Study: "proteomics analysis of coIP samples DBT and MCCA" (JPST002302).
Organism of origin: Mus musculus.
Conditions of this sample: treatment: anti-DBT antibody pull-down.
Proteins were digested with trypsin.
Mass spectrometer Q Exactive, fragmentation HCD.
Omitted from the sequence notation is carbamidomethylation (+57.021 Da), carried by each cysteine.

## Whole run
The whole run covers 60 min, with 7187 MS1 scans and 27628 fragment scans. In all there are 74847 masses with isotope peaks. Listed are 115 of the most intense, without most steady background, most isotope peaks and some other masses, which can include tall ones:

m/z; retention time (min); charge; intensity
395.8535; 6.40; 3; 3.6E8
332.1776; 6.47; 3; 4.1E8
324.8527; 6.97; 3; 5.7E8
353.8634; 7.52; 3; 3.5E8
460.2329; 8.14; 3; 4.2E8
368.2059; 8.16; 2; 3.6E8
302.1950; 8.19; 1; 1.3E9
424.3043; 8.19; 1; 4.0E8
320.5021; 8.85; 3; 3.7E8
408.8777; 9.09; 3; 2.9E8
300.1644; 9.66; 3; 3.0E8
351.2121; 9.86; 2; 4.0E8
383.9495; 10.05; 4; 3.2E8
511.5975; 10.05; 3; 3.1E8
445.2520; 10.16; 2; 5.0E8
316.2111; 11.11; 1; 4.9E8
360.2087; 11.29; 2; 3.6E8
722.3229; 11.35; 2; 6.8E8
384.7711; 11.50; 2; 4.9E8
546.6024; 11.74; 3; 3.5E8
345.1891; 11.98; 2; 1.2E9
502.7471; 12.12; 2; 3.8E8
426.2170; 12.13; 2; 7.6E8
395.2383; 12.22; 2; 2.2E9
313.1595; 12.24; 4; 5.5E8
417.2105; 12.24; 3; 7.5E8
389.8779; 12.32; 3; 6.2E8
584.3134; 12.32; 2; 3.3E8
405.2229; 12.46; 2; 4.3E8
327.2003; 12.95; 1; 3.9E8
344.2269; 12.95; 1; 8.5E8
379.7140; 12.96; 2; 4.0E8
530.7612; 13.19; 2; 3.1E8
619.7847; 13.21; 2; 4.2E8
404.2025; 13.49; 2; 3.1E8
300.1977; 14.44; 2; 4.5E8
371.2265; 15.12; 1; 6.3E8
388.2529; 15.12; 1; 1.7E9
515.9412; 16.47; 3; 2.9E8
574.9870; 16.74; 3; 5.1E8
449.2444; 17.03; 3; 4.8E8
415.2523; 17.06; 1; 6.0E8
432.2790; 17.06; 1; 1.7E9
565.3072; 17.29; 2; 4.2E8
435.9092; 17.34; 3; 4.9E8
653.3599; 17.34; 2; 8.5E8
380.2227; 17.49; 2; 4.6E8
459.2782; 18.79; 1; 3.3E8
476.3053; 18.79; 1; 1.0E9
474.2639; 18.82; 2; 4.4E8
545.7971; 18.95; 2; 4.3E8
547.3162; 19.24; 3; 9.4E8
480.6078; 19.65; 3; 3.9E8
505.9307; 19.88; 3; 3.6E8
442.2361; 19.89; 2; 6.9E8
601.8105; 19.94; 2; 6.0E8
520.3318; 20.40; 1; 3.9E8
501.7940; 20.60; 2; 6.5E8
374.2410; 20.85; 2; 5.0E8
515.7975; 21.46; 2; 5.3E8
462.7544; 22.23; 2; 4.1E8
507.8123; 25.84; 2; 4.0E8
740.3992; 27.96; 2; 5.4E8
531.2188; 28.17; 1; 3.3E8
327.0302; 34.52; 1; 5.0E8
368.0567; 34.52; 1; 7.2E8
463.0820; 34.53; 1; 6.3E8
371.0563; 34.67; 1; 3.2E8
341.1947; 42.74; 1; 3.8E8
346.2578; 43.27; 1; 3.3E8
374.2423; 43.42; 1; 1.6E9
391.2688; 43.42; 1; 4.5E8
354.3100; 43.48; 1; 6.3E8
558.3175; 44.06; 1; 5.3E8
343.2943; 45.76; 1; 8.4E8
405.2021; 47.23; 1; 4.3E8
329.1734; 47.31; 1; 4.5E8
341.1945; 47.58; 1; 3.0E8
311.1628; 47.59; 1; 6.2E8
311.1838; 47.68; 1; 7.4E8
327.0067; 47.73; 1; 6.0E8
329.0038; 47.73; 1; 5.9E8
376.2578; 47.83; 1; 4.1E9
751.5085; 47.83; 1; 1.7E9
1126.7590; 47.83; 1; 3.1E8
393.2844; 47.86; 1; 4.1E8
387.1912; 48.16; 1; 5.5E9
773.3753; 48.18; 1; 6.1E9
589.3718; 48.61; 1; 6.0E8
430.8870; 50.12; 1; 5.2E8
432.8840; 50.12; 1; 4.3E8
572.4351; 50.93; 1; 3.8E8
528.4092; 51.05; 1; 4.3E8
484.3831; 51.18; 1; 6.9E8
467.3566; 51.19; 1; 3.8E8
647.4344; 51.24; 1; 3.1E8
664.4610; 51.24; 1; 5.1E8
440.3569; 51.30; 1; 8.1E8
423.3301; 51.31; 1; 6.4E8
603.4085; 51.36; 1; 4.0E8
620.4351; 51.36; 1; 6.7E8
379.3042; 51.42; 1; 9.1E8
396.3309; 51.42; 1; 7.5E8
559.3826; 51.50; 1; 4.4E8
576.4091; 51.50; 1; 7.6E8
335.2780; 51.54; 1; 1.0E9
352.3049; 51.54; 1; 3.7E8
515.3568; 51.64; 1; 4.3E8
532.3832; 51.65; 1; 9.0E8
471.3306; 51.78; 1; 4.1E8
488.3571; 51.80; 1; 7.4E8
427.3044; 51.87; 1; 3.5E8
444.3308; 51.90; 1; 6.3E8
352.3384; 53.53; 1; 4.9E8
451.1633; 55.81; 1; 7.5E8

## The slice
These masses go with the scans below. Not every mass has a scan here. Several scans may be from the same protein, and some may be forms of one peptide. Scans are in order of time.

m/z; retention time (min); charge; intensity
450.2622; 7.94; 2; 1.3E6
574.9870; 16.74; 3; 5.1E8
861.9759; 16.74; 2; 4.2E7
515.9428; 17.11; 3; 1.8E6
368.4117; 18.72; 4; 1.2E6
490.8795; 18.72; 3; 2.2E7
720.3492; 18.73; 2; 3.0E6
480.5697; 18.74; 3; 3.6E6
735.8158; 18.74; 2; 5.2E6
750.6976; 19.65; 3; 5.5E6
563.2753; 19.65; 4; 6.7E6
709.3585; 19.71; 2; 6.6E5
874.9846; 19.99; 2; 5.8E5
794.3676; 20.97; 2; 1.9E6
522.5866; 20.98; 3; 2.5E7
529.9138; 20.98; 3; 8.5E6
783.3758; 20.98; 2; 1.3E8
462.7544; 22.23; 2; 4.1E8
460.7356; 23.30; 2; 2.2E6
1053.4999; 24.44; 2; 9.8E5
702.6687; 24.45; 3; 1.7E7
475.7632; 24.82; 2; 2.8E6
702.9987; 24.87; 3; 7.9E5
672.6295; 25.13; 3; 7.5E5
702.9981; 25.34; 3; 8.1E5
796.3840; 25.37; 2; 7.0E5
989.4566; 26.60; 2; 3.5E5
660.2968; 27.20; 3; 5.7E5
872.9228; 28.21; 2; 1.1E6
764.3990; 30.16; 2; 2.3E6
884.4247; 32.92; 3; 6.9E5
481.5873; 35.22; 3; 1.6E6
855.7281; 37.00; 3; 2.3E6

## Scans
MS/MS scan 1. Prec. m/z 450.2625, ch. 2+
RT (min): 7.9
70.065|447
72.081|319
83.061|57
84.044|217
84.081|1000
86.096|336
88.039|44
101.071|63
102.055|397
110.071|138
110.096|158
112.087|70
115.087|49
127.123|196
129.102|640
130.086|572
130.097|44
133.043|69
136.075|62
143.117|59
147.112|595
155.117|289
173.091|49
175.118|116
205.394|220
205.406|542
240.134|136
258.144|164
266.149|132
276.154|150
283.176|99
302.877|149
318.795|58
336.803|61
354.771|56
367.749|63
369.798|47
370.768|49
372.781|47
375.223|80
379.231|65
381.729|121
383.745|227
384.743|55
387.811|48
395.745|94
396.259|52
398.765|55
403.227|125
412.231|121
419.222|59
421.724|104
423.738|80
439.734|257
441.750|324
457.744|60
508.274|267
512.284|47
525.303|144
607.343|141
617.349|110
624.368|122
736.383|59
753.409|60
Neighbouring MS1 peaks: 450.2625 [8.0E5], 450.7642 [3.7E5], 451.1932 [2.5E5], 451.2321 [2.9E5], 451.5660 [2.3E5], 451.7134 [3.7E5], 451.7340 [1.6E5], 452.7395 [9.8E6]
Peak annotations: y1 +K (147.112) | y2 +E (276.154) | y3 +V (375.223) | y5 +LE (617.349) | b1 +[+26.0157]-K (155.117) | b2 +Q (283.176) | b3 +L (396.259) | b4 +E (525.303) | b5 +V (624.368) | b6 +E (753.409) | y1-H2O (129.102) | y1-NH3 (130.086) | y2-H2O (258.144) | b2-NH3 (266.149) | b3-NH3 (379.231) | b4-NH3 (508.274) | b5-NH3 (607.343) | b6-NH3 (736.383) | a1 (127.123) | precursor-NH3++ (441.750) | imm(V) (72.081) | imm(E-H2O) (84.044) | imm(K-NH3) (84.081) | imm(L/I) (86.096) | imm(Q) (101.071) | imm(E) (102.055)
Sequence: [+26.0157]-KQLEVEK
ID confidence: 0.90
From: Myosin-6 (Myh6, Q02566)

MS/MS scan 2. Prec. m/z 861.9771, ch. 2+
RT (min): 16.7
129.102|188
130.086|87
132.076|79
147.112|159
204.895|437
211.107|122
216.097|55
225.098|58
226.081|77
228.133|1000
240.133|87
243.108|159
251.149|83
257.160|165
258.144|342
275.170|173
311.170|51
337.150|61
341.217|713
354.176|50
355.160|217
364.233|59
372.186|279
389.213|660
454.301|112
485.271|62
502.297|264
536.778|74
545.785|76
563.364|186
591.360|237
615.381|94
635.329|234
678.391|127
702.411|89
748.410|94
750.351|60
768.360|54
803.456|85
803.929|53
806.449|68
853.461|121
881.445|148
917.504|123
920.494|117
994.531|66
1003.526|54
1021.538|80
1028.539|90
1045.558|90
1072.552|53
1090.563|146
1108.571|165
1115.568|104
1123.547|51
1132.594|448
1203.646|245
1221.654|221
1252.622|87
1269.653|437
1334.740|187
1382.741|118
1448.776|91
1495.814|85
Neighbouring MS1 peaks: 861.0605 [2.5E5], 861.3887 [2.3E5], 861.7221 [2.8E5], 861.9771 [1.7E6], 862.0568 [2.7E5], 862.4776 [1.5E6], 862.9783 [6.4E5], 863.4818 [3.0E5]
Peak annotations: y1 +K (147.112) | y2 +Q (275.170) | y3 +N (389.213) | y4 +I (502.297) | y5 +L (615.381) | y6 +S (702.411) | y7 +T (803.456) | y8 +N (917.504) | y9 +Q (1045.558) | y10 +S (1132.594) | y11 +H (1269.653) | y11++ (635.329) | y12 +L (1382.741) | y13 +L (1495.814) | y13++ (748.410) | b2 +VQ (228.133) | b3 +L (341.217) | b4 +L (454.301) | b5 +H (591.360) | b6 +S (678.391) | b7 +Q (806.449) | b8 +N (920.494) | b9 +T (1021.538) | b10 +S (1108.571) | b11 +L (1221.654) | b12 +I (1334.740) | b13 +N (1448.776) | y1-H2O (129.102) | y1-NH3 (130.086) | y2-H2O (257.160) | y2-NH3 (258.144) | y3-NH3 (372.186) | y4-NH3 (485.271) | y9-NH3 (1028.539) | y10-NH3 (1115.568) | y11-NH3 (1252.622) | y14-NH3++ (803.929) | b2-NH3 (211.107) | b9-H2O (1003.526) | b10-H2O (1090.563) | b10-H2O++ (545.785) | b11-H2O (1203.646) | a5 (563.364) | precursor-NH3++ (853.461) | internal SQ (216.097) | internal HS (225.098) | internal QN (243.108) | internal LH (251.149) | internal LLH (364.233)
Sequence: VQLLHSQNTSLINQK
ID confidence: 0.99
From: Myosin-6 (Myh6, Q02566) (or a close relative)

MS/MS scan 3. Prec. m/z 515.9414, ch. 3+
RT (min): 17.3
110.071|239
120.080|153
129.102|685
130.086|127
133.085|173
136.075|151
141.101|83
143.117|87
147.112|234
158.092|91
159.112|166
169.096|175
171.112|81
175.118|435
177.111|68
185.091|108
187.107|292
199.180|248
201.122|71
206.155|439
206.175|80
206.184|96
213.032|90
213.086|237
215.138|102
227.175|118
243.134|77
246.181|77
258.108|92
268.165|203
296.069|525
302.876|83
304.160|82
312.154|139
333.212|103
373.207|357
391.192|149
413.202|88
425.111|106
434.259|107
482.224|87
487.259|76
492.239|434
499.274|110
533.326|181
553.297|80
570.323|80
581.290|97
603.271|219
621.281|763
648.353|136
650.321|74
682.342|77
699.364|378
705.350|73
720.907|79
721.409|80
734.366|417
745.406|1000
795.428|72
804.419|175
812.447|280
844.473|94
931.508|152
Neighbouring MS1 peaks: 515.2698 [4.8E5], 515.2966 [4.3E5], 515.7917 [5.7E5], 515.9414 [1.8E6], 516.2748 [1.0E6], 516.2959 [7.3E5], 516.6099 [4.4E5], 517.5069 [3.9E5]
Peak annotations: y1 +R (175.118) | y2 +E (304.160) | y3 +S (391.192) | y4 +T (492.239) | y5 +E (621.281) | y6 +I (734.366) | b5 (570.323) | b6 +E (699.364) | b7 +L (812.447) | y1-NH3 (158.092) | y5-H2O (603.271) | b5-NH3 (553.297) | b6-NH3 (682.342) | b7-NH3 (795.428)
Sequence: KLAEQELIETSER
ID confidence: 0.99
From: Myosin-6 (Myh6, Q02566) (or a close relative)

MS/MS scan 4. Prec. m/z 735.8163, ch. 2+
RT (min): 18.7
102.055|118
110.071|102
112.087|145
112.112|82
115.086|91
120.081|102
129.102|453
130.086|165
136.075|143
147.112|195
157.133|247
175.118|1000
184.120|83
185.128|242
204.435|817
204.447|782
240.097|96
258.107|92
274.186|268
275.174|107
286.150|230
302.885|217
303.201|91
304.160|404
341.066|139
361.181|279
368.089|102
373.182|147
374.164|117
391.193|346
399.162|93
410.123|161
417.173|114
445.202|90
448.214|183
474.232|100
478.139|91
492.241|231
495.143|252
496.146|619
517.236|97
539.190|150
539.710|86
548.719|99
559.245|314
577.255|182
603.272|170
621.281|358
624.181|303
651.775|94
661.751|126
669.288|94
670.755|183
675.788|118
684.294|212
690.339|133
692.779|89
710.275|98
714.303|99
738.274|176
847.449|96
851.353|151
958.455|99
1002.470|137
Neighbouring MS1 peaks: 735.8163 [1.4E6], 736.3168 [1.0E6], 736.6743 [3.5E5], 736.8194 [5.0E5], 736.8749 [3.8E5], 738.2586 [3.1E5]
Against scan 3, the neutral mass is about 75.18 Da lighter. Recurring here: scan 3's y1, y2, y3, y4 and y5. Shifted by that mass: that scan's b5 to 495.143 (b4 here), b6 to 624.181 (b5 here).
Peak annotations: y1 +R (175.118) | y2 +E (304.160) | y3 +S (391.193) | y4 +T (492.241) | y5 +E (621.281) | y7 +LI (847.449) | b2 +LA (185.128) | b4 +E[+52.9115]Q (495.143) | b5 +E (624.181) | y2-H2O (286.150) | y3-H2O (373.182) | y3-NH3 (374.164) | y4-H2O (474.232) | y5-H2O (603.272) | y11-NH3++ (670.755) | a2 (157.133) | imm(E) (102.055) | imm(R-NH3) (112.087)
Sequence: LAEQELIETSER with an iron(III) ion in place of three protons (+52.911 Da) (unlocalised)
ID confidence: 0.90
From: Myosin-6 (Myh6, Q02566) (or a close relative)

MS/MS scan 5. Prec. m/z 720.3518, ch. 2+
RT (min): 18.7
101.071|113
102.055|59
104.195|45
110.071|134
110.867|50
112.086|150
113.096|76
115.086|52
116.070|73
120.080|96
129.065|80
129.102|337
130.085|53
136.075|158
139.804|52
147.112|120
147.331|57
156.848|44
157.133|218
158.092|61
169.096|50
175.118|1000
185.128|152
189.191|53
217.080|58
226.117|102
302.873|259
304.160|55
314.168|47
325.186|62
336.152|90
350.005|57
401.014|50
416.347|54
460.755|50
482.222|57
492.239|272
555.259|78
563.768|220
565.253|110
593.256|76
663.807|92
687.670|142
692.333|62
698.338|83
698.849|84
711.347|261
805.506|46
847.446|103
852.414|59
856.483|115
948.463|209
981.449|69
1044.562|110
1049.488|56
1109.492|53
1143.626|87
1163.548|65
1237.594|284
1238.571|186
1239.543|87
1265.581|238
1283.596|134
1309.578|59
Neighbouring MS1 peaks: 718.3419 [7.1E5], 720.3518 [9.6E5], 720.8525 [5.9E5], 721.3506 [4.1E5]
Against scan 4, this peptide measures about 30.93 Da lighter. Shared peaks include scan 4's b2, y1, y2, y4 and y7. Moved by the same mass: that scan's b5 to 593.256.
Peak annotations: y1 +R (175.118) | y2 +E (304.160) | y4 +TS (492.239) | y7 +LIE (847.446) | y11++ (663.807) | b2 +LA (185.128) | b3 +E[+21.9819] (336.152) | b5 +QE (593.256) | b8 +LIE (948.463) | b11 +TSE (1265.581) | y1-NH3 (158.092) | y11-NH3 (1309.578) | a2 (157.133) | a5 (565.253) | a11 (1237.594) | precursor-H2O++ (711.347) | internal SE (217.080) | imm(Q) (101.071) | imm(E) (102.055) | imm(R-NH3) (112.086)
Sequence: LAEQELIETSER plus a sodium ion in place of a proton (+21.982 Da), site not determined
ID confidence: 0.90
From: Myosin-6 (Myh6, Q02566) (or a close relative)

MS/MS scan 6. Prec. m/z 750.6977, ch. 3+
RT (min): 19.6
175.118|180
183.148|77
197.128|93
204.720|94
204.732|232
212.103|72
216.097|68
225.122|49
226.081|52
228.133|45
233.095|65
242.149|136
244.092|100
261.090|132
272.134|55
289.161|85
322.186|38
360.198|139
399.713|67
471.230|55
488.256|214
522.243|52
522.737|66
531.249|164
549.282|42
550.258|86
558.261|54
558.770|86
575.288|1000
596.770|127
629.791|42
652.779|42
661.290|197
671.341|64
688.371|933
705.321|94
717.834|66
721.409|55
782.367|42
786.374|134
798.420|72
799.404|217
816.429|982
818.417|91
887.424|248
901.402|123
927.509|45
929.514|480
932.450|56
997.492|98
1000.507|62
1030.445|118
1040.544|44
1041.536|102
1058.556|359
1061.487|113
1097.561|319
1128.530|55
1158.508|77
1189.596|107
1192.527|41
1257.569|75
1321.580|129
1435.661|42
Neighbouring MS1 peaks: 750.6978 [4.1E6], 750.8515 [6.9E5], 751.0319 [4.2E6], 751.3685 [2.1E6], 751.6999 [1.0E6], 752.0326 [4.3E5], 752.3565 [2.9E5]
Peak annotations: y1 +R (175.118) | y2 +N (289.161) | y3 +A (360.198) | y4 +Q (488.256) | y5 +S (575.288) | y6 +L (688.371) | y7 +Q (816.429) | y8 +I (929.514) | y9 +E (1058.556) | y10 +M (1189.596) | b6 (705.321) | b8 +LN (932.450) | b9 +E (1061.487) | b9++ (531.249) | b10 +M (1192.527) | b10++ (596.770) | b11 +E (1321.580) | b11++ (661.290) | b12++ +I (717.834) | y2-NH3 (272.134) | y4-NH3 (471.230) | y5-NH3 (558.261) | y6-NH3 (671.341) | y7-H2O (798.420) | y7-NH3 (799.404) | y7-H2O++ (399.713) | y9-H2O (1040.544) | y9-NH3 (1041.536) | b9-CH4SO (997.492) | b9-H2O++ (522.243) | b9-NH3++ (522.737) | b10-CH4SO (1128.530) | b11-CH4SO (1257.569) | b11-NH3++ (652.779) | internal SQ (216.097) | internal NE-H2O (226.081) | internal LN (228.133) | internal EM-CO (233.095) | internal IQ (242.149) | internal NE (244.092) | internal EM (261.090)
Sequence: KKM[+15.9949]EGDLNEMEIQLSQANR
ID confidence: 0.99
From: Myosin-6 (Myh6, Q02566)

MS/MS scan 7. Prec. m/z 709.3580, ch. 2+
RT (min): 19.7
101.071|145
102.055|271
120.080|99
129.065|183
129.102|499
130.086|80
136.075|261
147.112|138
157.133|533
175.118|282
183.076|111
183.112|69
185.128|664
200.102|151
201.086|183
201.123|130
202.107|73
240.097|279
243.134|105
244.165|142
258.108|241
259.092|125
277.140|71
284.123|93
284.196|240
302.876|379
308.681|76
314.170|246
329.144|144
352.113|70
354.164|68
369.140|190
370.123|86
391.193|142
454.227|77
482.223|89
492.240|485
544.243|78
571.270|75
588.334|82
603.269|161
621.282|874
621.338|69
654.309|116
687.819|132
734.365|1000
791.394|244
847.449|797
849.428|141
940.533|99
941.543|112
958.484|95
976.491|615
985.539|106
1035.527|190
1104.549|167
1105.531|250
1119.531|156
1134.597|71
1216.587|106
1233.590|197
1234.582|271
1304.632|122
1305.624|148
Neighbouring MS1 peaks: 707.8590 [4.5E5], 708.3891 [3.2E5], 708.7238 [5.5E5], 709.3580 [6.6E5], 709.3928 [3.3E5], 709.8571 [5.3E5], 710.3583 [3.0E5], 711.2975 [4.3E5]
Against scan 5, the neutral mass is about 21.99 Da lighter. Shared peaks include scan 5's b2, y1, y4 and y7. Shifted by that mass: that scan's b3 to 314.170, b5 to 571.270.
Peak annotations: y1 +R (175.118) | y3 +SE (391.193) | y4 +T (492.240) | y5 +E (621.282) | y6 +I (734.365) | y7 +L (847.449) | y8 +E (976.491) | y9 +Q (1104.549) | y10 +E (1233.590) | y11 +A (1304.632) | b2 +LA (185.128) | b3 +E (314.170) | b5 +QE (571.270) | y5-H2O (603.269) | y8-H2O (958.484) | a2 (157.133) | internal AE-H2O (183.076) | internal AE (201.086) | internal EQ-H2O (240.097) | internal EL (243.134) | internal EQ (258.108) | internal AEQ (329.144) | imm(Q) (101.071) | imm(E) (102.055) | y11 13C (1305.624)
Sequence: LAEQELIETSER
ID confidence: 0.99
From: Myosin-6 (Myh6, Q02566) (or a close relative)

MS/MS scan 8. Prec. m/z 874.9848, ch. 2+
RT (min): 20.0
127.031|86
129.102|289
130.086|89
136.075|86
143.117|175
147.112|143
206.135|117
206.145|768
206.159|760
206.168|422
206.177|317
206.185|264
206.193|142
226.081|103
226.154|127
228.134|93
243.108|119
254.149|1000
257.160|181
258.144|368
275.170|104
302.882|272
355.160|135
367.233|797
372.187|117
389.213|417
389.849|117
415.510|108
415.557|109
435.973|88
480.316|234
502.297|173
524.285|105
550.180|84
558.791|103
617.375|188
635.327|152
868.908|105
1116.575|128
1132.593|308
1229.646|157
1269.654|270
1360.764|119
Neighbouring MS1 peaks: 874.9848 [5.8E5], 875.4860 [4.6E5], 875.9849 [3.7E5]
Relative to scan 2, this peptide measures about 26.02 Da heavier. Shared peaks include scan 2's y1, y2, y3, y4, y10, y11 and y11++. Shifted by that mass: scan 2's b2 to 254.149, b3 to 367.233, b4 to 480.316, b5 to 617.375, b12 to 1360.764.
Peak annotations: y1 +K (147.112) | y2 +Q (275.170) | y3 +N (389.213) | y4 +I (502.297) | y10 (1132.593) | y11 +H (1269.654) | y11++ (635.327) | b2 +[+26.0157]-VQ (254.149) | b3 +L (367.233) | b4 +L (480.316) | b5 +H (617.375) | b9++ (524.285) | b12 +SLI (1360.764) | y1-H2O (129.102) | y1-NH3 (130.086) | y2-H2O (257.160) | y2-NH3 (258.144) | y3-NH3 (372.187) | b10-H2O (1116.575) | b10-H2O++ (558.791) | a2 (226.154) | internal IN (228.134) | internal QN (243.108)
Sequence: [+26.0157]-VQLLHSQNTSLINQK
ID confidence: 0.85
From: Myosin-6 (Myh6, Q02566) (or a close relative)

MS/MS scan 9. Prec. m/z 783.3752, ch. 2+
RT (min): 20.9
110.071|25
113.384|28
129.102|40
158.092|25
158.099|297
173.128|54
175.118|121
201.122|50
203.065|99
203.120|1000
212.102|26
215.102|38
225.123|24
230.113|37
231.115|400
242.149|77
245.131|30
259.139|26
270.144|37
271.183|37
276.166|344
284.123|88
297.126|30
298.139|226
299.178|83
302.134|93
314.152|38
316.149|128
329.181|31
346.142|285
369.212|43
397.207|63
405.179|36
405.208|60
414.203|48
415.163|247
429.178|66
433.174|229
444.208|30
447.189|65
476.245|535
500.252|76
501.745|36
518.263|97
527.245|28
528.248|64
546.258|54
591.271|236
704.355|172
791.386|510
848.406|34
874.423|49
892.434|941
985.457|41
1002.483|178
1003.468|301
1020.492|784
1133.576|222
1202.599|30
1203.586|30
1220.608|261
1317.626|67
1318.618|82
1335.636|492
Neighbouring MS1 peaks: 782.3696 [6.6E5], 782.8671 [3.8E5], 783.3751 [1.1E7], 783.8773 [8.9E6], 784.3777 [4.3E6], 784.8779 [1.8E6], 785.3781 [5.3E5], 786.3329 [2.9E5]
Peak annotations: y1 +R (175.118) | y2 +T (276.166) | y3 +E (405.208) | y4 +A (476.245) | y5 +D (591.271) | y6 +L (704.355) | y7 +S (791.386) | y8 +T (892.434) | y9 +Q (1020.492) | y10 +L (1133.576) | y11 +S (1220.608) | y12 +D (1335.636) | b2 +MV (231.115) | b3 +D (346.142) | b4 +S (433.174) | b5 +L (546.258) | y1-NH3 (158.092) | y2-NH3 (259.139) | y8-H2O (874.423) | y9-H2O (1002.483) | y9-NH3 (1003.468) | y9-H2O++ (501.745) | y11-H2O (1202.599) | y11-NH3 (1203.586) | y12-H2O (1317.626) | y12-NH3 (1318.618) | b4-H2O (415.163) | b5-H2O (528.248) | a2 (203.120) | a4 (405.179) | a5 (518.263) | internal SL-CO (173.128) | internal SL (201.122) | internal DS (203.065) | internal QT-H2O (212.102) | internal VD (215.102) | internal QT (230.113) | internal LQ (242.149) | internal VDS-H2O (284.123) | internal DSL-H2O (298.139) | internal VDS (302.134) | internal DSL (316.149) | internal SLQ (329.181) | internal DSLQ (444.208)
Sequence: MVDSLQTSLDAETR
ID confidence: 0.99
From: Myosin-6 (Myh6, Q02566) (or a close relative)

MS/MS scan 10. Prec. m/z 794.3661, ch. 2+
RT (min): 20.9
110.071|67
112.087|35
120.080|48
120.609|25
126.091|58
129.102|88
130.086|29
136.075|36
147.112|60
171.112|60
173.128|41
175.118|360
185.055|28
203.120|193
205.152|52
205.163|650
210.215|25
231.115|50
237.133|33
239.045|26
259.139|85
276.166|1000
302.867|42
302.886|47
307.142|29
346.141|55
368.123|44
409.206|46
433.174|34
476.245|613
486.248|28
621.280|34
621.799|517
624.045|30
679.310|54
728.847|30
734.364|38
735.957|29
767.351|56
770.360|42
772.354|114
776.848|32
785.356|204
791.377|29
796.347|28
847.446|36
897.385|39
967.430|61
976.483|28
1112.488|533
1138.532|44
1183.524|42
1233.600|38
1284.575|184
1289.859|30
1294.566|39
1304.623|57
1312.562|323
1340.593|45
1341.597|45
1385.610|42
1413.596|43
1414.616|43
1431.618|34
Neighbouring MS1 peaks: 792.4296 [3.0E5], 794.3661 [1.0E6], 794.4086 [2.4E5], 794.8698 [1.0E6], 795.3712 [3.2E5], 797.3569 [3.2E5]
Relative to scan 9, the neutral mass is about 21.98 Da heavier. Shared peaks include scan 9's b2, b3, b4, y1, y2 and y4.
Peak annotations: y1 +R (175.118) | y2 +T (276.166) | y4 +AE (476.245) | y11++ (621.799) | y12++ +D (679.310) | y13++ +V (728.847) | b2 +MV (231.115) | b3 +D (346.141) | b4 +S (433.174) | b10 (1112.488) | b11 +A (1183.524) | b12 +E (1312.562) | y2-NH3 (259.139) | y7-NH3 (796.347) | y8-NH3 (897.385) | y10-NH3 (1138.532) | y12-NH3 (1340.593) | b12-H2O (1294.566) | a2 (203.120) | a12 (1284.575) | precursor-H2O++ (785.356) | imm(R-NH3) (112.087) | y12-NH3 13C (1341.597)
Sequence: MVDSLQTSLDAETR with a sodium ion in place of a proton (+21.982 Da); the site is not settled
ID confidence: 0.90
From: Myosin-6 (Myh6, Q02566) (or a close relative)

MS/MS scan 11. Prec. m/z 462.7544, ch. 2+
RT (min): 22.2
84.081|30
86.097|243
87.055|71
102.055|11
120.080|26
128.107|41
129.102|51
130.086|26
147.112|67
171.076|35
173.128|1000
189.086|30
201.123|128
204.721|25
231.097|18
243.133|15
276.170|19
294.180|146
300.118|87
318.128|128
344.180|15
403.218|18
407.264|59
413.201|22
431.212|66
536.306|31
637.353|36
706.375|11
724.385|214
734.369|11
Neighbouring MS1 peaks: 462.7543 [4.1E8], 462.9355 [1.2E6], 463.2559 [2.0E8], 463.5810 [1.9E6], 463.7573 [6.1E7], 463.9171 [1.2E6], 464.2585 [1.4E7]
Peak annotations: y1 +K (147.112) | y2 +F (294.180) | y3 +L (407.264) | y4 +E (536.306) | y5 +T (637.353) | y6 +S (724.385) | b2 +SL (201.123) | y1-H2O (129.102) | y1-NH3 (130.086) | y2-H2O (276.170) | y6-H2O (706.375) | a2 (173.128) | internal ST-H2O (171.076) | internal ST (189.086) | internal TE (231.097) | internal EL (243.133) | internal STE-H2O (300.118) | internal STE (318.128) | internal TEL (344.180) | internal LSTE (431.212) | imm(K-NH3) (84.081) | imm(L/I) (86.097) | imm(E) (102.055) | imm(F) (120.080)
Sequence: SLSTELFK
ID confidence: 0.50
Runners-up: SLSTEIFK (prob. 0.50)
These differ only by I and L, which have the same mass.
From: Myosin-6 (Myh6, Q02566) (or a close relative)

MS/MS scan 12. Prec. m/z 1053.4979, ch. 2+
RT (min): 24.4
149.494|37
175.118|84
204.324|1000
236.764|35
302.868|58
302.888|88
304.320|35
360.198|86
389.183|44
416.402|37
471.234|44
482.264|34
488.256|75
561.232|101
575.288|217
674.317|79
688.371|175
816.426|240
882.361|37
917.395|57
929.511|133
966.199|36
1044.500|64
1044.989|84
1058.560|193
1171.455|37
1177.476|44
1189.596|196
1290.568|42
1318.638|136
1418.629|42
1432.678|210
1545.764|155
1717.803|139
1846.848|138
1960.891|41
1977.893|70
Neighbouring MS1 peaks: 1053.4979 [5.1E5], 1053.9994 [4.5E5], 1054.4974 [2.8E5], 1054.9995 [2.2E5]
Against scan 6, this peptide measures about 144.09 Da lighter. The peaks in common include that scan's y3, y4, y5, y6, y7, y8, y9 and y10. Moved by the same mass: that scan's b6 to 561.232 (b5 here), b9 to 917.395 (b8 here), b11 to 1177.476 (b10 here).
Peak annotations: y1 +R (175.118) | y3 +AN (360.198) | y4 +Q (488.256) | y5 +S (575.288) | y6 +L (688.371) | y7 +Q (816.426) | y8 +I (929.511) | y9 +E (1058.560) | y10 +M (1189.596) | y11 +E (1318.638) | y12 +N (1432.678) | y13 +L (1545.764) | y15 +GD (1717.803) | y16 +E (1846.848) | y17 +M (1977.893) | b3 +KME (389.183) | b5 +GD (561.232) | b6 +L (674.317) | b8 +NE (917.395) | b10 +ME (1177.476) | b11 +I (1290.568) | b12 +Q (1418.629) | y4-NH3 (471.234) | precursor-H2O++ (1044.500) | precursor-NH3++ (1044.989)
Sequence: KMEGDLNEMEIQLSQANR
ID confidence: 0.99
From: Myosin-6 (Myh6, Q02566)

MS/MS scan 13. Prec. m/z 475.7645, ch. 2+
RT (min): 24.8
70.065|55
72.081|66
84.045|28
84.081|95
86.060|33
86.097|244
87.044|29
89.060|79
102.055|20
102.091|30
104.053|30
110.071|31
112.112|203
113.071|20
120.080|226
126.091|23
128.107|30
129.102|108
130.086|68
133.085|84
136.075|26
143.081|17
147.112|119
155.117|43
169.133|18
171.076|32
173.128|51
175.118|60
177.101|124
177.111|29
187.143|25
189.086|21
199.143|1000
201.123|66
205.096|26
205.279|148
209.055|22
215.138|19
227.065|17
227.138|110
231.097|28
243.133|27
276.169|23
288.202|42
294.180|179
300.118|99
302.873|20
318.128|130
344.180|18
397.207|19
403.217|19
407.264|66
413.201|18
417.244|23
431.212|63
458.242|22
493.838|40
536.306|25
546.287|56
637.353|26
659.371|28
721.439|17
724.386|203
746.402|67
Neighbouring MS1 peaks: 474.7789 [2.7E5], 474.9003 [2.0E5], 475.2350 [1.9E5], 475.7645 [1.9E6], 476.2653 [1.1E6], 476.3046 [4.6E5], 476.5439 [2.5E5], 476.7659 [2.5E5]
Peak annotations: y1 +K (147.112) | y2 +F (294.180) | y3 +L (407.264) | y4 +E (536.306) | y5 +T (637.353) | y6 +S (724.386) | b2 +[+26.0157]-SL (227.138) | y1-H2O (129.102) | y1-NH3 (130.086) | y2-H2O (276.169) | b4-H2O (397.207) | a1 (86.060) | a2 (199.143) | internal ST-H2O (171.076) | internal LS-CO (173.128) | internal ST (189.086) | internal LS (201.123) | internal EL-CO (215.138) | internal TE (231.097) | internal EL (243.133) | internal STE-H2O (300.118) | internal STE (318.128) | internal TEL (344.180) | internal LSTE (431.212) | imm(E-H2O) (84.045) | imm(K-NH3) (84.081) | imm(L/I) (86.097) | imm(E) (102.055) | imm(F) (120.080)
Sequence: [+26.0157]-SLSTELFK
ID confidence: 0.45
Runners-up: [+26.0157]-SLSTEIFK (prob. 0.45)
These differ only by I and L, which have the same mass.
From: Myosin-6 (Myh6, Q02566) (or a close relative)

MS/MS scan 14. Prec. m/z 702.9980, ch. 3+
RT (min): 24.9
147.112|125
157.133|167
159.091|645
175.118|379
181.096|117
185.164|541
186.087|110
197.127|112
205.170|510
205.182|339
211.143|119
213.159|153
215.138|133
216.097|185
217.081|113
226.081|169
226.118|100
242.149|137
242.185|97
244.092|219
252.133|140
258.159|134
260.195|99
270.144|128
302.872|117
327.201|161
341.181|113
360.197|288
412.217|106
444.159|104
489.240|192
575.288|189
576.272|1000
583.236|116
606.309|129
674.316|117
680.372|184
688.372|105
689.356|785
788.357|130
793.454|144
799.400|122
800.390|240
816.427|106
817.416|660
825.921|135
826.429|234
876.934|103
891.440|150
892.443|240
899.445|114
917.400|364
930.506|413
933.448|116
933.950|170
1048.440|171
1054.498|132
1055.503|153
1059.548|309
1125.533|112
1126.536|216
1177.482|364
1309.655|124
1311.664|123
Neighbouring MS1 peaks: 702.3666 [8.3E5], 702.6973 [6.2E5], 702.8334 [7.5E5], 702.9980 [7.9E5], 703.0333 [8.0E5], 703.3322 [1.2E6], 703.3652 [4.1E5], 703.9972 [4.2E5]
Relative to scan 12, the neutral mass is about 0.99 Da heavier. Recurring here: that scan's b6, b8, b10, y1 and y3. Shifted by that mass: scan 12's y4 to 489.240, y5 to 576.272, y6 to 689.356, y7 to 817.416, y8 to 930.506.
Peak annotations: y1 +R (175.118) | y3 +AN (360.197) | y4 +Q[+0.9840] (489.240) | y5 +S (576.272) | y6 +L (689.356) | y7 +Q (817.416) | y8 +I (930.506) | y9 +E (1059.548) | b6 (674.316) | b7 +N (788.357) | b8 +E (917.400) | b9 +M (1048.440) | b10 +E (1177.482) | y7-H2O (799.400) | y7-NH3 (800.390) | internal AN (186.087) | internal NE-CO (216.097) | internal SQ[+0.9840] (217.081) | internal NE-H2O (226.081) | internal IQ (242.149) | internal NE (244.092)
Sequence: KMEGDLNEMEIQLSQ[+0.9840]ANR
ID confidence: 0.90
Runners-up: KMEGDLNEMEIQLSQAN[+0.9840]R (prob. 0.10)
Same sequence; the site is what is uncertain.
From: Myosin-6 (Myh6, Q02566)

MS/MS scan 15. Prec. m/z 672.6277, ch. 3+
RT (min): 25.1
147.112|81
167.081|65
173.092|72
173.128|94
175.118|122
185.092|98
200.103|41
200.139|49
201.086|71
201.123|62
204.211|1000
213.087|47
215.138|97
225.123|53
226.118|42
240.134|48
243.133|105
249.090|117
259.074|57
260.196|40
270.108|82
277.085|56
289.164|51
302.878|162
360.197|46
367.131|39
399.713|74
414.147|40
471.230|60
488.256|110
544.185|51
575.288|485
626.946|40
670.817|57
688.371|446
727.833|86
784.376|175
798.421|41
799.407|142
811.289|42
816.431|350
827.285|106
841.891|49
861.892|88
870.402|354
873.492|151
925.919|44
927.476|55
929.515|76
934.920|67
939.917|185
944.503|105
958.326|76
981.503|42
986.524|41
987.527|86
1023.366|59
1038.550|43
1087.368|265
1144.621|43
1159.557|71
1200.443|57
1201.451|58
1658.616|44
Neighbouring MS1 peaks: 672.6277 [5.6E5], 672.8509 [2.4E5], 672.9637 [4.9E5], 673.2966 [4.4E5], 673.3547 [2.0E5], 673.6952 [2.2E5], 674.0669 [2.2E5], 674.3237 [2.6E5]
Relative to scan 6, the neutral mass is about 234.21 Da lighter. Shared peaks include scan 6's y1, y2, y3, y4, y5, y6, y7 and y8. Shifted by that mass: scan 6's b9 to 827.285 (b7 here), b10 to 958.326 (b8 here), b11 to 1087.368 (b9 here).
Peak annotations: y1 +R (175.118) | y2 +N (289.164) | y3 +A (360.197) | y4 +Q (488.256) | y5 +S (575.288) | y6 +L (688.371) | y7 +Q (816.431) | y8 +I (929.515) | y11++ +E[+21.9819]ME (670.817) | y12++ +N (727.833) | y13++ +L (784.376) | y14++ +D (841.891) | y15++ +G (870.402) | y16++ +E (934.920) | b2 +M[+15.9949]E (277.085) | b7 (827.285) | b8 +M (958.326) | b9 +E (1087.368) | b10 +I (1200.443) | y4-NH3 (471.230) | y7-H2O (798.421) | y7-NH3 (799.407) | y7-H2O++ (399.713) | y15-NH3++ (861.892) | y16-H2O++ (925.919) | b2-CH4SO (213.087) | b2-H2O (259.074) | b3-CH4SO (270.108) | b9-CH4SO (1023.366) | a2 (249.090) | internal LS-CO (173.128) | internal QA (200.103) | internal LS (201.123) | internal EI-CO (215.138) | internal EI-H2O (225.123) | internal EI (243.133) | b10 13C (1201.451)
Sequence: M[+15.9949]EGDLNEMEIQLSQANR with a sodium ion in place of a proton (+21.982 Da); the site is not settled
ID confidence: 0.90
From: Myosin-6 (Myh6, Q02566)

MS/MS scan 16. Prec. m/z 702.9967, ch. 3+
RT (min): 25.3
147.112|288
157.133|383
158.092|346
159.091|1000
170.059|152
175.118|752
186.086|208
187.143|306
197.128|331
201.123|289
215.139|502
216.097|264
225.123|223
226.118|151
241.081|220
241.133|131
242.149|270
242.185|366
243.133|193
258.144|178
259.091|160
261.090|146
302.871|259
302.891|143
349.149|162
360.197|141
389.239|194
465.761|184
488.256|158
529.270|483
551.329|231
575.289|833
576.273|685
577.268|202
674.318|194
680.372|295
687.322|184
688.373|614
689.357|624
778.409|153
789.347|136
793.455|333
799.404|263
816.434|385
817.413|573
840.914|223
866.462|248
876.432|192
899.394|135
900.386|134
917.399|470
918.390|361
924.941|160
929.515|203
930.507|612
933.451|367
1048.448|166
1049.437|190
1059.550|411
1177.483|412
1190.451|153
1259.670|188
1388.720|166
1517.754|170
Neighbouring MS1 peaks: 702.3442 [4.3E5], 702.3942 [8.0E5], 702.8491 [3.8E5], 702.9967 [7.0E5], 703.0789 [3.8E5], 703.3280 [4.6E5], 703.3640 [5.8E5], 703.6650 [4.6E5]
Same precursor as scan 14 and at about the same time. A modification may sit on another residue here, which would move the fragments between the two sites. The peaks in common include scan 14's b8, b9, b10, y1, y3, y7, y8 and y9.
Peak annotations: y1 +R (175.118) | y3 +AN (360.197) | y4 +Q (488.256) | y5 +S (575.289) | y6 +L (688.373) | y7 +Q[+0.9840] (817.413) | y8 +I (930.507) | y8++ (465.761) | y9 +E (1059.550) | b6 (674.318) | b8 +NE (917.399) | b9 +M (1048.448) | b10 +E (1177.483) | y1-NH3 (158.092) | y7-H2O (799.404) | b8-H2O (899.394) | b8-NH3 (900.386)
Sequence: KMEGDLNEMEIQ[+0.9840]LSQANR
ID confidence: 0.90
From: Myosin-6 (Myh6, Q02566)

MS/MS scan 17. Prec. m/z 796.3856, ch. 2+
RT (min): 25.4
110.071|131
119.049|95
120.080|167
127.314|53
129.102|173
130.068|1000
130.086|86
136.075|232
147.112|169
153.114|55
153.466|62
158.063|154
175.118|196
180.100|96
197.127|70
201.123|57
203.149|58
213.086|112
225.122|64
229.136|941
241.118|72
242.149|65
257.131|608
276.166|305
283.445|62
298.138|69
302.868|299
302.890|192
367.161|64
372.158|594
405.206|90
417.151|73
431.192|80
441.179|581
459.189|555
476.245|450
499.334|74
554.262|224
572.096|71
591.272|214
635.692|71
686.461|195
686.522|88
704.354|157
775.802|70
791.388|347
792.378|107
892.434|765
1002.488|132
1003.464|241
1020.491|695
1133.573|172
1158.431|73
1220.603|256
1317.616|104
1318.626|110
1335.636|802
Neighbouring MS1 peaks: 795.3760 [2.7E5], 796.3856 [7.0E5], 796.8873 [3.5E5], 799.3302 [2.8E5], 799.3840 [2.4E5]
Relative to scan 9, this peptide measures about 26.02 Da heavier. Shared peaks include that scan's y5, y6, y7, y8, y9, y10, y11 and y12. Shifted by that mass: that scan's b2 to 257.131, b3 to 372.158, b4 to 459.189.
Peak annotations: y1 +R (175.118) | y2 +T (276.166) | y3 +E (405.206) | y4 +A (476.245) | y5 +D (591.272) | y6 +L (704.354) | y7 +S (791.388) | y8 +T (892.434) | y9 +Q (1020.491) | y10 +L (1133.573) | y11 +S (1220.603) | y12 +D (1335.636) | b1 +[+26.0157]-M (158.063) | b2 +V (257.131) | b3 +D (372.158) | b4 +S (459.189) | y9-H2O (1002.488) | y9-NH3 (1003.464) | y12-H2O (1317.616) | b4-H2O (441.179) | b5-H2O (554.262) | a1 (130.068) | a2 (229.136) | a4 (431.192) | internal SL (201.123) | internal LQ (242.149) | y12-H2O 13C (1318.626)
Sequence: [+26.0157]-MVDSLQTSLDAETR
ID confidence: 0.90
From: Myosin-6 (Myh6, Q02566) (or a close relative)

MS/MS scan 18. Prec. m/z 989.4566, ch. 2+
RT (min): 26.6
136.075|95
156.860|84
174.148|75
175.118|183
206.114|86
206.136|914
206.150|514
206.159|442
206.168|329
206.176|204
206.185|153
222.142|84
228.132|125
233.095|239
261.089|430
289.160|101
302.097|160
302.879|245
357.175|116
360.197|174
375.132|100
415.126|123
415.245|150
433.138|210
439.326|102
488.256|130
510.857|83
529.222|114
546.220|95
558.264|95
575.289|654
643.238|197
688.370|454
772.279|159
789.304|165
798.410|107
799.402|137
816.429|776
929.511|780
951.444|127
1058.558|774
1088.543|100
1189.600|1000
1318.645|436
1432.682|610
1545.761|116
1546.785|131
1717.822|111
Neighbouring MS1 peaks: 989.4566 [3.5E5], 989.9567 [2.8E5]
Compared with scan 12, this peptide measures about 128.08 Da lighter. Recurring here: that scan's y7, y8, y9, y10, y11, y12, y13 and y15. Shifted by that mass: scan 12's b8 to 789.304 (b7 here).
Peak annotations: y1 +R (175.118) | y2 +N (289.160) | y3 +A (360.197) | y4 +Q (488.256) | y5 +S (575.289) | y6 +L (688.370) | y7 +Q (816.429) | y8 +I (929.511) | y9 +E (1058.558) | y10 +M (1189.600) | y11 +E (1318.645) | y12 +N (1432.682) | y13 +L (1545.761) | y15 +GD (1717.822) | b2 +ME (261.089) | b4 +GD (433.138) | b5 +L (546.220) | b7 +NE (789.304) | y5-NH3 (558.264) | y7-NH3 (799.402) | b4-H2O (415.126) | b6-NH3 (643.238) | b7-NH3 (772.279) | a2 (233.095) | internal LN (228.132) | internal EGD (302.097) | internal LNE (357.175) | internal NEM (375.132)
Sequence: MEGDLNEMEIQLSQANR
ID confidence: 0.99
From: Myosin-6 (Myh6, Q02566)

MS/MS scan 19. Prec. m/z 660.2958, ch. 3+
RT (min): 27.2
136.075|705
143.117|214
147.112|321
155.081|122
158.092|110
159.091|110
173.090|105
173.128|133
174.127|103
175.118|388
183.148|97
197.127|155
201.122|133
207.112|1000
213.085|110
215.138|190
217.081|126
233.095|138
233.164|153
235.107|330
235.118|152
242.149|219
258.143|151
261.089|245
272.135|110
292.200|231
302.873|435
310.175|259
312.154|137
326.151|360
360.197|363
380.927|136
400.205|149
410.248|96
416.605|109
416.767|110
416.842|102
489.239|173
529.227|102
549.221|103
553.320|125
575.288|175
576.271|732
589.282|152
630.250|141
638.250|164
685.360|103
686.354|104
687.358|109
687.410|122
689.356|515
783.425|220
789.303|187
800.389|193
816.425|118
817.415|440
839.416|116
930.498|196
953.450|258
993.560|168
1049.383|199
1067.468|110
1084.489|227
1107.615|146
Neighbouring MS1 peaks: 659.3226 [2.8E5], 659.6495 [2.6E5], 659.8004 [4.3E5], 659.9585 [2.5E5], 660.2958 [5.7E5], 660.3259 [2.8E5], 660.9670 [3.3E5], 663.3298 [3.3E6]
Against scan 18, this peptide measures about 0.97 Da heavier. The peaks in common include scan 18's b2, b7, y1 and y3. Shifted by that mass: scan 18's y7 to 817.415, y8 to 930.498.
Peak annotations: y1 +R (175.118) | y3 +AN (360.197) | y4 +Q[+0.9840] (489.239) | y5 +S (576.271) | y6 +L (689.356) | y7 +Q (817.415) | y8 +I (930.498) | b2 +ME (261.089) | b7 (789.303) | b9 +ME (1049.383) | y1-NH3 (158.092) | y2-NH3 (272.135) | y7-NH3 (800.389) | y7-H2O++ (400.205) | a2 (233.095)
Sequence: MEGDLNEMEIQLSQ[+0.9840]ANR
ID confidence: 0.98
From: Myosin-6 (Myh6, Q02566)

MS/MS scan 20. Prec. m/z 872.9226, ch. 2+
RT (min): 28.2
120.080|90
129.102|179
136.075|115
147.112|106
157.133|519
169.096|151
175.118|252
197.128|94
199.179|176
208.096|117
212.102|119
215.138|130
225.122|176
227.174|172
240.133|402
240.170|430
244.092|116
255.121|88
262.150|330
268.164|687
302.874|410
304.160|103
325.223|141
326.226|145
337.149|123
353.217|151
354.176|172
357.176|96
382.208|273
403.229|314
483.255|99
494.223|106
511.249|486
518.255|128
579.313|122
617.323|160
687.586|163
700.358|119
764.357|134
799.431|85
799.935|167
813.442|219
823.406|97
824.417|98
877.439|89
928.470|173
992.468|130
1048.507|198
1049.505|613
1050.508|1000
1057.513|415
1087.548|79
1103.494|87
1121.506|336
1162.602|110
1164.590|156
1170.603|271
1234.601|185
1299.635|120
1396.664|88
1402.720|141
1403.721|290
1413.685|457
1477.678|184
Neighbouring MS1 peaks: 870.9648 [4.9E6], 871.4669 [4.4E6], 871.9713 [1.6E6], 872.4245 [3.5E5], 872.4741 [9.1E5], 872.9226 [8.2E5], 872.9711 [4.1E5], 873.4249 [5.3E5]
Peak annotations: y1 +R (175.118) | y2 +E (304.160) | y3 +V (403.229) | y4 +D (518.255) | y5 +V (617.323) | y6 +M[+15.9949] (764.357) | y7 +L (877.439) | y8 +D (992.468) | y9 +E (1121.506) | y10 +I (1234.601) | y12 +NE (1477.678) | b2 +[+26.0157]-LQ (268.164) | b3 +N (382.208) | b4 +E (511.249) | y6-CH4SO (700.358) | y7-CH4SO (813.442) | y8-CH4SO (928.470) | y9-CH4SO (1057.513) | y9-H2O (1103.494) | y10-CH4SO (1170.603) | y11-CH4SO (1299.635) | y12-CH4SO (1413.685) | b4-NH3 (494.223) | a2 (240.170) | a4 (483.255) | internal NEI (357.176)
Sequence: [+26.0157]-LQNEIEDLM[+15.9949]VDVER
ID confidence: 0.90
From: Myosin-6 (Myh6, Q02566) (or a close relative)

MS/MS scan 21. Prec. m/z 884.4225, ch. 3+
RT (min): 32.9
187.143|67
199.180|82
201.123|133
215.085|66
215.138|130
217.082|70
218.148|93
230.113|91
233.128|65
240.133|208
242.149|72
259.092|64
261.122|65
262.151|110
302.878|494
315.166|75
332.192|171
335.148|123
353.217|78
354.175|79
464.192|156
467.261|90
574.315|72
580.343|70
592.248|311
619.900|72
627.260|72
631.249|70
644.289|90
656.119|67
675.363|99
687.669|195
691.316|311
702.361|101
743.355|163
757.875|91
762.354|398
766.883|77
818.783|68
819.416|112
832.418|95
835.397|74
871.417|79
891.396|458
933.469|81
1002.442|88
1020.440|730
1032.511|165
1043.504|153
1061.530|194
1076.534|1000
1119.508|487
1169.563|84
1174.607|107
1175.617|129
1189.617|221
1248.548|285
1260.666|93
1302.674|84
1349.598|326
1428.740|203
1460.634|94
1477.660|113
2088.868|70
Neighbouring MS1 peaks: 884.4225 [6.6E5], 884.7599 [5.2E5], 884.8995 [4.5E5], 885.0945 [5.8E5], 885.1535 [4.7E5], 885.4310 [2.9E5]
Peak annotations: y2 +CR (335.148) | y3 +E (464.192) | y4 +Q (592.248) | y5 +V (691.316) | y6 +A (762.354) | y7 +E (891.396) | y8 +E (1020.440) | y9 +V (1119.508) | y10 +E (1248.548) | y11 +T (1349.598) | y12 +Q (1477.660) | b7 (832.418) | b8 +T (933.469) | b9 +Q (1061.530) | b10 +L (1174.607) | b11 +Q (1302.674) | b12++ +T (702.361) | b13++ +E (766.883) | y12-NH3 (1460.634) | b13-H2O++ (757.875) | internal LT-CO (187.143) | internal LT (215.138) | internal ES (217.082) | internal TQ (230.113) | internal QL (242.149) | internal EE (259.092) | b10 13C (1175.617)
Sequence: KKMESDLTQLQTEVEEAVQECR
ID confidence: 0.99
From: Myosin-6 (Myh6, Q02566)

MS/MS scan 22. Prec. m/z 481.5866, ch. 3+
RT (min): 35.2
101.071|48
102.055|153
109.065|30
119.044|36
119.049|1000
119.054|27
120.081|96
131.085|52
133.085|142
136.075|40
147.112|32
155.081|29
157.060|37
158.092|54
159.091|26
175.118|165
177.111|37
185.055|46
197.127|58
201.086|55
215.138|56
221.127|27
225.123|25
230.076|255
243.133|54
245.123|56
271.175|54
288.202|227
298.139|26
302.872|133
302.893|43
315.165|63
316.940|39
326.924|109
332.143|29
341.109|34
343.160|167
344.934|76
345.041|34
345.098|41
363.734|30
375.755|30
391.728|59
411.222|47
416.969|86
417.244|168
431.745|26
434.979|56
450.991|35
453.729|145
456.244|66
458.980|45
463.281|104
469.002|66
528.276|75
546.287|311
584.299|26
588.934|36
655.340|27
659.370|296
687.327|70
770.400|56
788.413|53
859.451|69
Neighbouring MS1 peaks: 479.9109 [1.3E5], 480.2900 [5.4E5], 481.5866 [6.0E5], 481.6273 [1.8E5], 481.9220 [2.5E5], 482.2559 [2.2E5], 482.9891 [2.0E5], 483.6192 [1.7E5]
Peak annotations: y1 +R (175.118) | y2 +L (288.202) | y3 +E (417.244) | y4 +E (546.287) | y5 +L (659.370) | y6 +E (788.413) | y7 +A (859.451) | b2 +N[+0.9840]N (230.076) | b3 +L (343.160) | b4 +L (456.244) | b5 +Q (584.299) | b6 +A (655.340) | y1-NH3 (158.092) | y2-NH3 (271.175) | y4-H2O (528.276) | y6-H2O (770.400) | a3 (315.165) | imm(Q) (101.071) | imm(E) (102.055)
Sequence: N[+0.9840]NLLQAELEELR
ID confidence: 0.65
Runners-up: NN[+0.9840]LLQAELEELR (prob. 0.30)
Same sequence; the site is what is uncertain.
From: Myosin-6 (Myh6, Q02566) (or a close relative)

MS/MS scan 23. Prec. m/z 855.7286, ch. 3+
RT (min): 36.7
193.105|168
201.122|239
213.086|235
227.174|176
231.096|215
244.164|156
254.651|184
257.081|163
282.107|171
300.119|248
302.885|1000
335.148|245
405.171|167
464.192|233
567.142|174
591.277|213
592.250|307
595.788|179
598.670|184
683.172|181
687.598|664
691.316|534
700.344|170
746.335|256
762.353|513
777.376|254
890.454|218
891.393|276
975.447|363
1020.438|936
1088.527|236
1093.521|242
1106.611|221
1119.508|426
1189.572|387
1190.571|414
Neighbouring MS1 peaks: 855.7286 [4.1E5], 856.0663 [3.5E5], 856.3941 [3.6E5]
Compared with scan 21, this peptide measures about 86.08 Da lighter. Shared peaks include scan 21's y2, y3, y4, y5, y6, y7, y8 and y9. Shifted by that mass: scan 21's b7 to 746.335 (b6 here), b9 to 975.447 (b8 here), b10 to 1088.527 (b9 here).
Peak annotations: y2 +CR (335.148) | y3 +E (464.192) | y4 +Q (592.250) | y5 +V (691.316) | y6 +A (762.353) | y7 +E (891.393) | y8 +E (1020.438) | y9 +V (1119.508) | b6 (746.335) | b8 +TQ (975.447) | b9 +L (1088.527)
Sequence: [+42.0106]-KMESDLTQLQTEVEEAVQECR
ID confidence: 0.75
From: Myosin-6 (Myh6, Q02566), if the peptide is right

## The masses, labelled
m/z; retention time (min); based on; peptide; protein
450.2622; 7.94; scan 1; [+26.0157]-KQLEVEK; Myh6
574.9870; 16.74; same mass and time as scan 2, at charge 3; VQLLHSQNTSLINQK; Myh6 (or a close relative)
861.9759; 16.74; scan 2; VQLLHSQNTSLINQK; Myh6 (or a close relative)
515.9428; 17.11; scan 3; KLAEQELIETSER; Myh6 (or a close relative)
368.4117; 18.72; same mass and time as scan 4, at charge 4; LAEQELIETSER + an iron(III) ion in place of three protons (+52.911 Da) (site open); Myh6 (or a close relative)
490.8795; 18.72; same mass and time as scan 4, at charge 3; LAEQELIETSER, carrying an iron(III) ion in place of three protons (+52.911 Da) at an undetermined site; Myh6 (or a close relative)
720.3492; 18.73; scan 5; LAEQELIETSER, carrying a sodium ion in place of a proton (+21.982 Da) at an undetermined site; Myh6 (or a close relative)
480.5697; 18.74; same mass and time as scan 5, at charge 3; LAEQELIETSER with a sodium ion in place of a proton (+21.982 Da) (unlocalised); Myh6 (or a close relative)
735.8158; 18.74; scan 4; LAEQELIETSER plus an iron(III) ion in place of three protons (+52.911 Da), site not determined; Myh6 (or a close relative)
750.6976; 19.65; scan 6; KKM[+15.9949]EGDLNEMEIQLSQANR; Myh6
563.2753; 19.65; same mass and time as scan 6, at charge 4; KKM[+15.9949]EGDLNEMEIQLSQANR; Myh6
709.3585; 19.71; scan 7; LAEQELIETSER; Myh6 (or a close relative)
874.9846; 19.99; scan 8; [+26.0157]-VQLLHSQNTSLINQK; Myh6 (or a close relative)
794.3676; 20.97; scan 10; MVDSLQTSLDAETR + a sodium ion in place of a proton (+21.982 Da) (site open); Myh6 (or a close relative)
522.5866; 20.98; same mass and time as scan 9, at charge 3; MVDSLQTSLDAETR; Myh6 (or a close relative)
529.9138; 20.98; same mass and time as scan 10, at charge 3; MVDSLQTSLDAETR + a sodium ion in place of a proton (+21.982 Da) (site open); Myh6 (or a close relative)
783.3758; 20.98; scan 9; MVDSLQTSLDAETR; Myh6 (or a close relative)
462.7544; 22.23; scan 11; SLSTELFK (I or L uncertain); Myh6 (or a close relative)
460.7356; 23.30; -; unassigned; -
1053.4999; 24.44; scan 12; KMEGDLNEMEIQLSQANR; Myh6
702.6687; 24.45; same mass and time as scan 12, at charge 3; KMEGDLNEMEIQLSQANR; Myh6
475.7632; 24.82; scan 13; [+26.0157]-SLSTELFK (I or L uncertain); Myh6 (or a close relative)
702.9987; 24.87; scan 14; KMEGDLNEMEIQLSQ[+0.9840]ANR (site uncertain); Myh6
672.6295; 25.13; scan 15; M[+15.9949]EGDLNEMEIQLSQANR plus a sodium ion in place of a proton (+21.982 Da), site not determined; Myh6
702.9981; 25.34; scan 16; KMEGDLNEMEIQ[+0.9840]LSQANR; Myh6
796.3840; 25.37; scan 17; [+26.0157]-MVDSLQTSLDAETR; Myh6 (or a close relative)
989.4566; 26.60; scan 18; MEGDLNEMEIQLSQANR; Myh6
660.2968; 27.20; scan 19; MEGDLNEMEIQLSQ[+0.9840]ANR; Myh6
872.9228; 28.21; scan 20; [+26.0157]-LQNEIEDLM[+15.9949]VDVER; Myh6 (or a close relative)
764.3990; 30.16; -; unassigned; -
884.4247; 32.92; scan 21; KKMESDLTQLQTEVEEAVQECR; Myh6
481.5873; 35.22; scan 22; N[+0.9840]NLLQAELEELR (site uncertain); Myh6 (or a close relative)
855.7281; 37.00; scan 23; [+42.0106]-KMESDLTQLQTEVEEAVQECR (uncertain); Myh6, if the peptide is right

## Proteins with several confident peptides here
- Scans 1, 2, 3, 4, 5, 6, 7, 8, 9, 10, 11, 12, 13, 14, 15, 16, 17, 18, 19, 20, 21 and 22: 12 peptides of Myosin-6 (Myh6, Q02566). These scans cover residues 1423-1436, 1478-1485, 1533-1539, 1595-1608, 1618-1636, 1680-1691 and 1702-1751 of its 1938 residues. 7 of the peptides could also come from a close relative. Scan 23 may belong here too.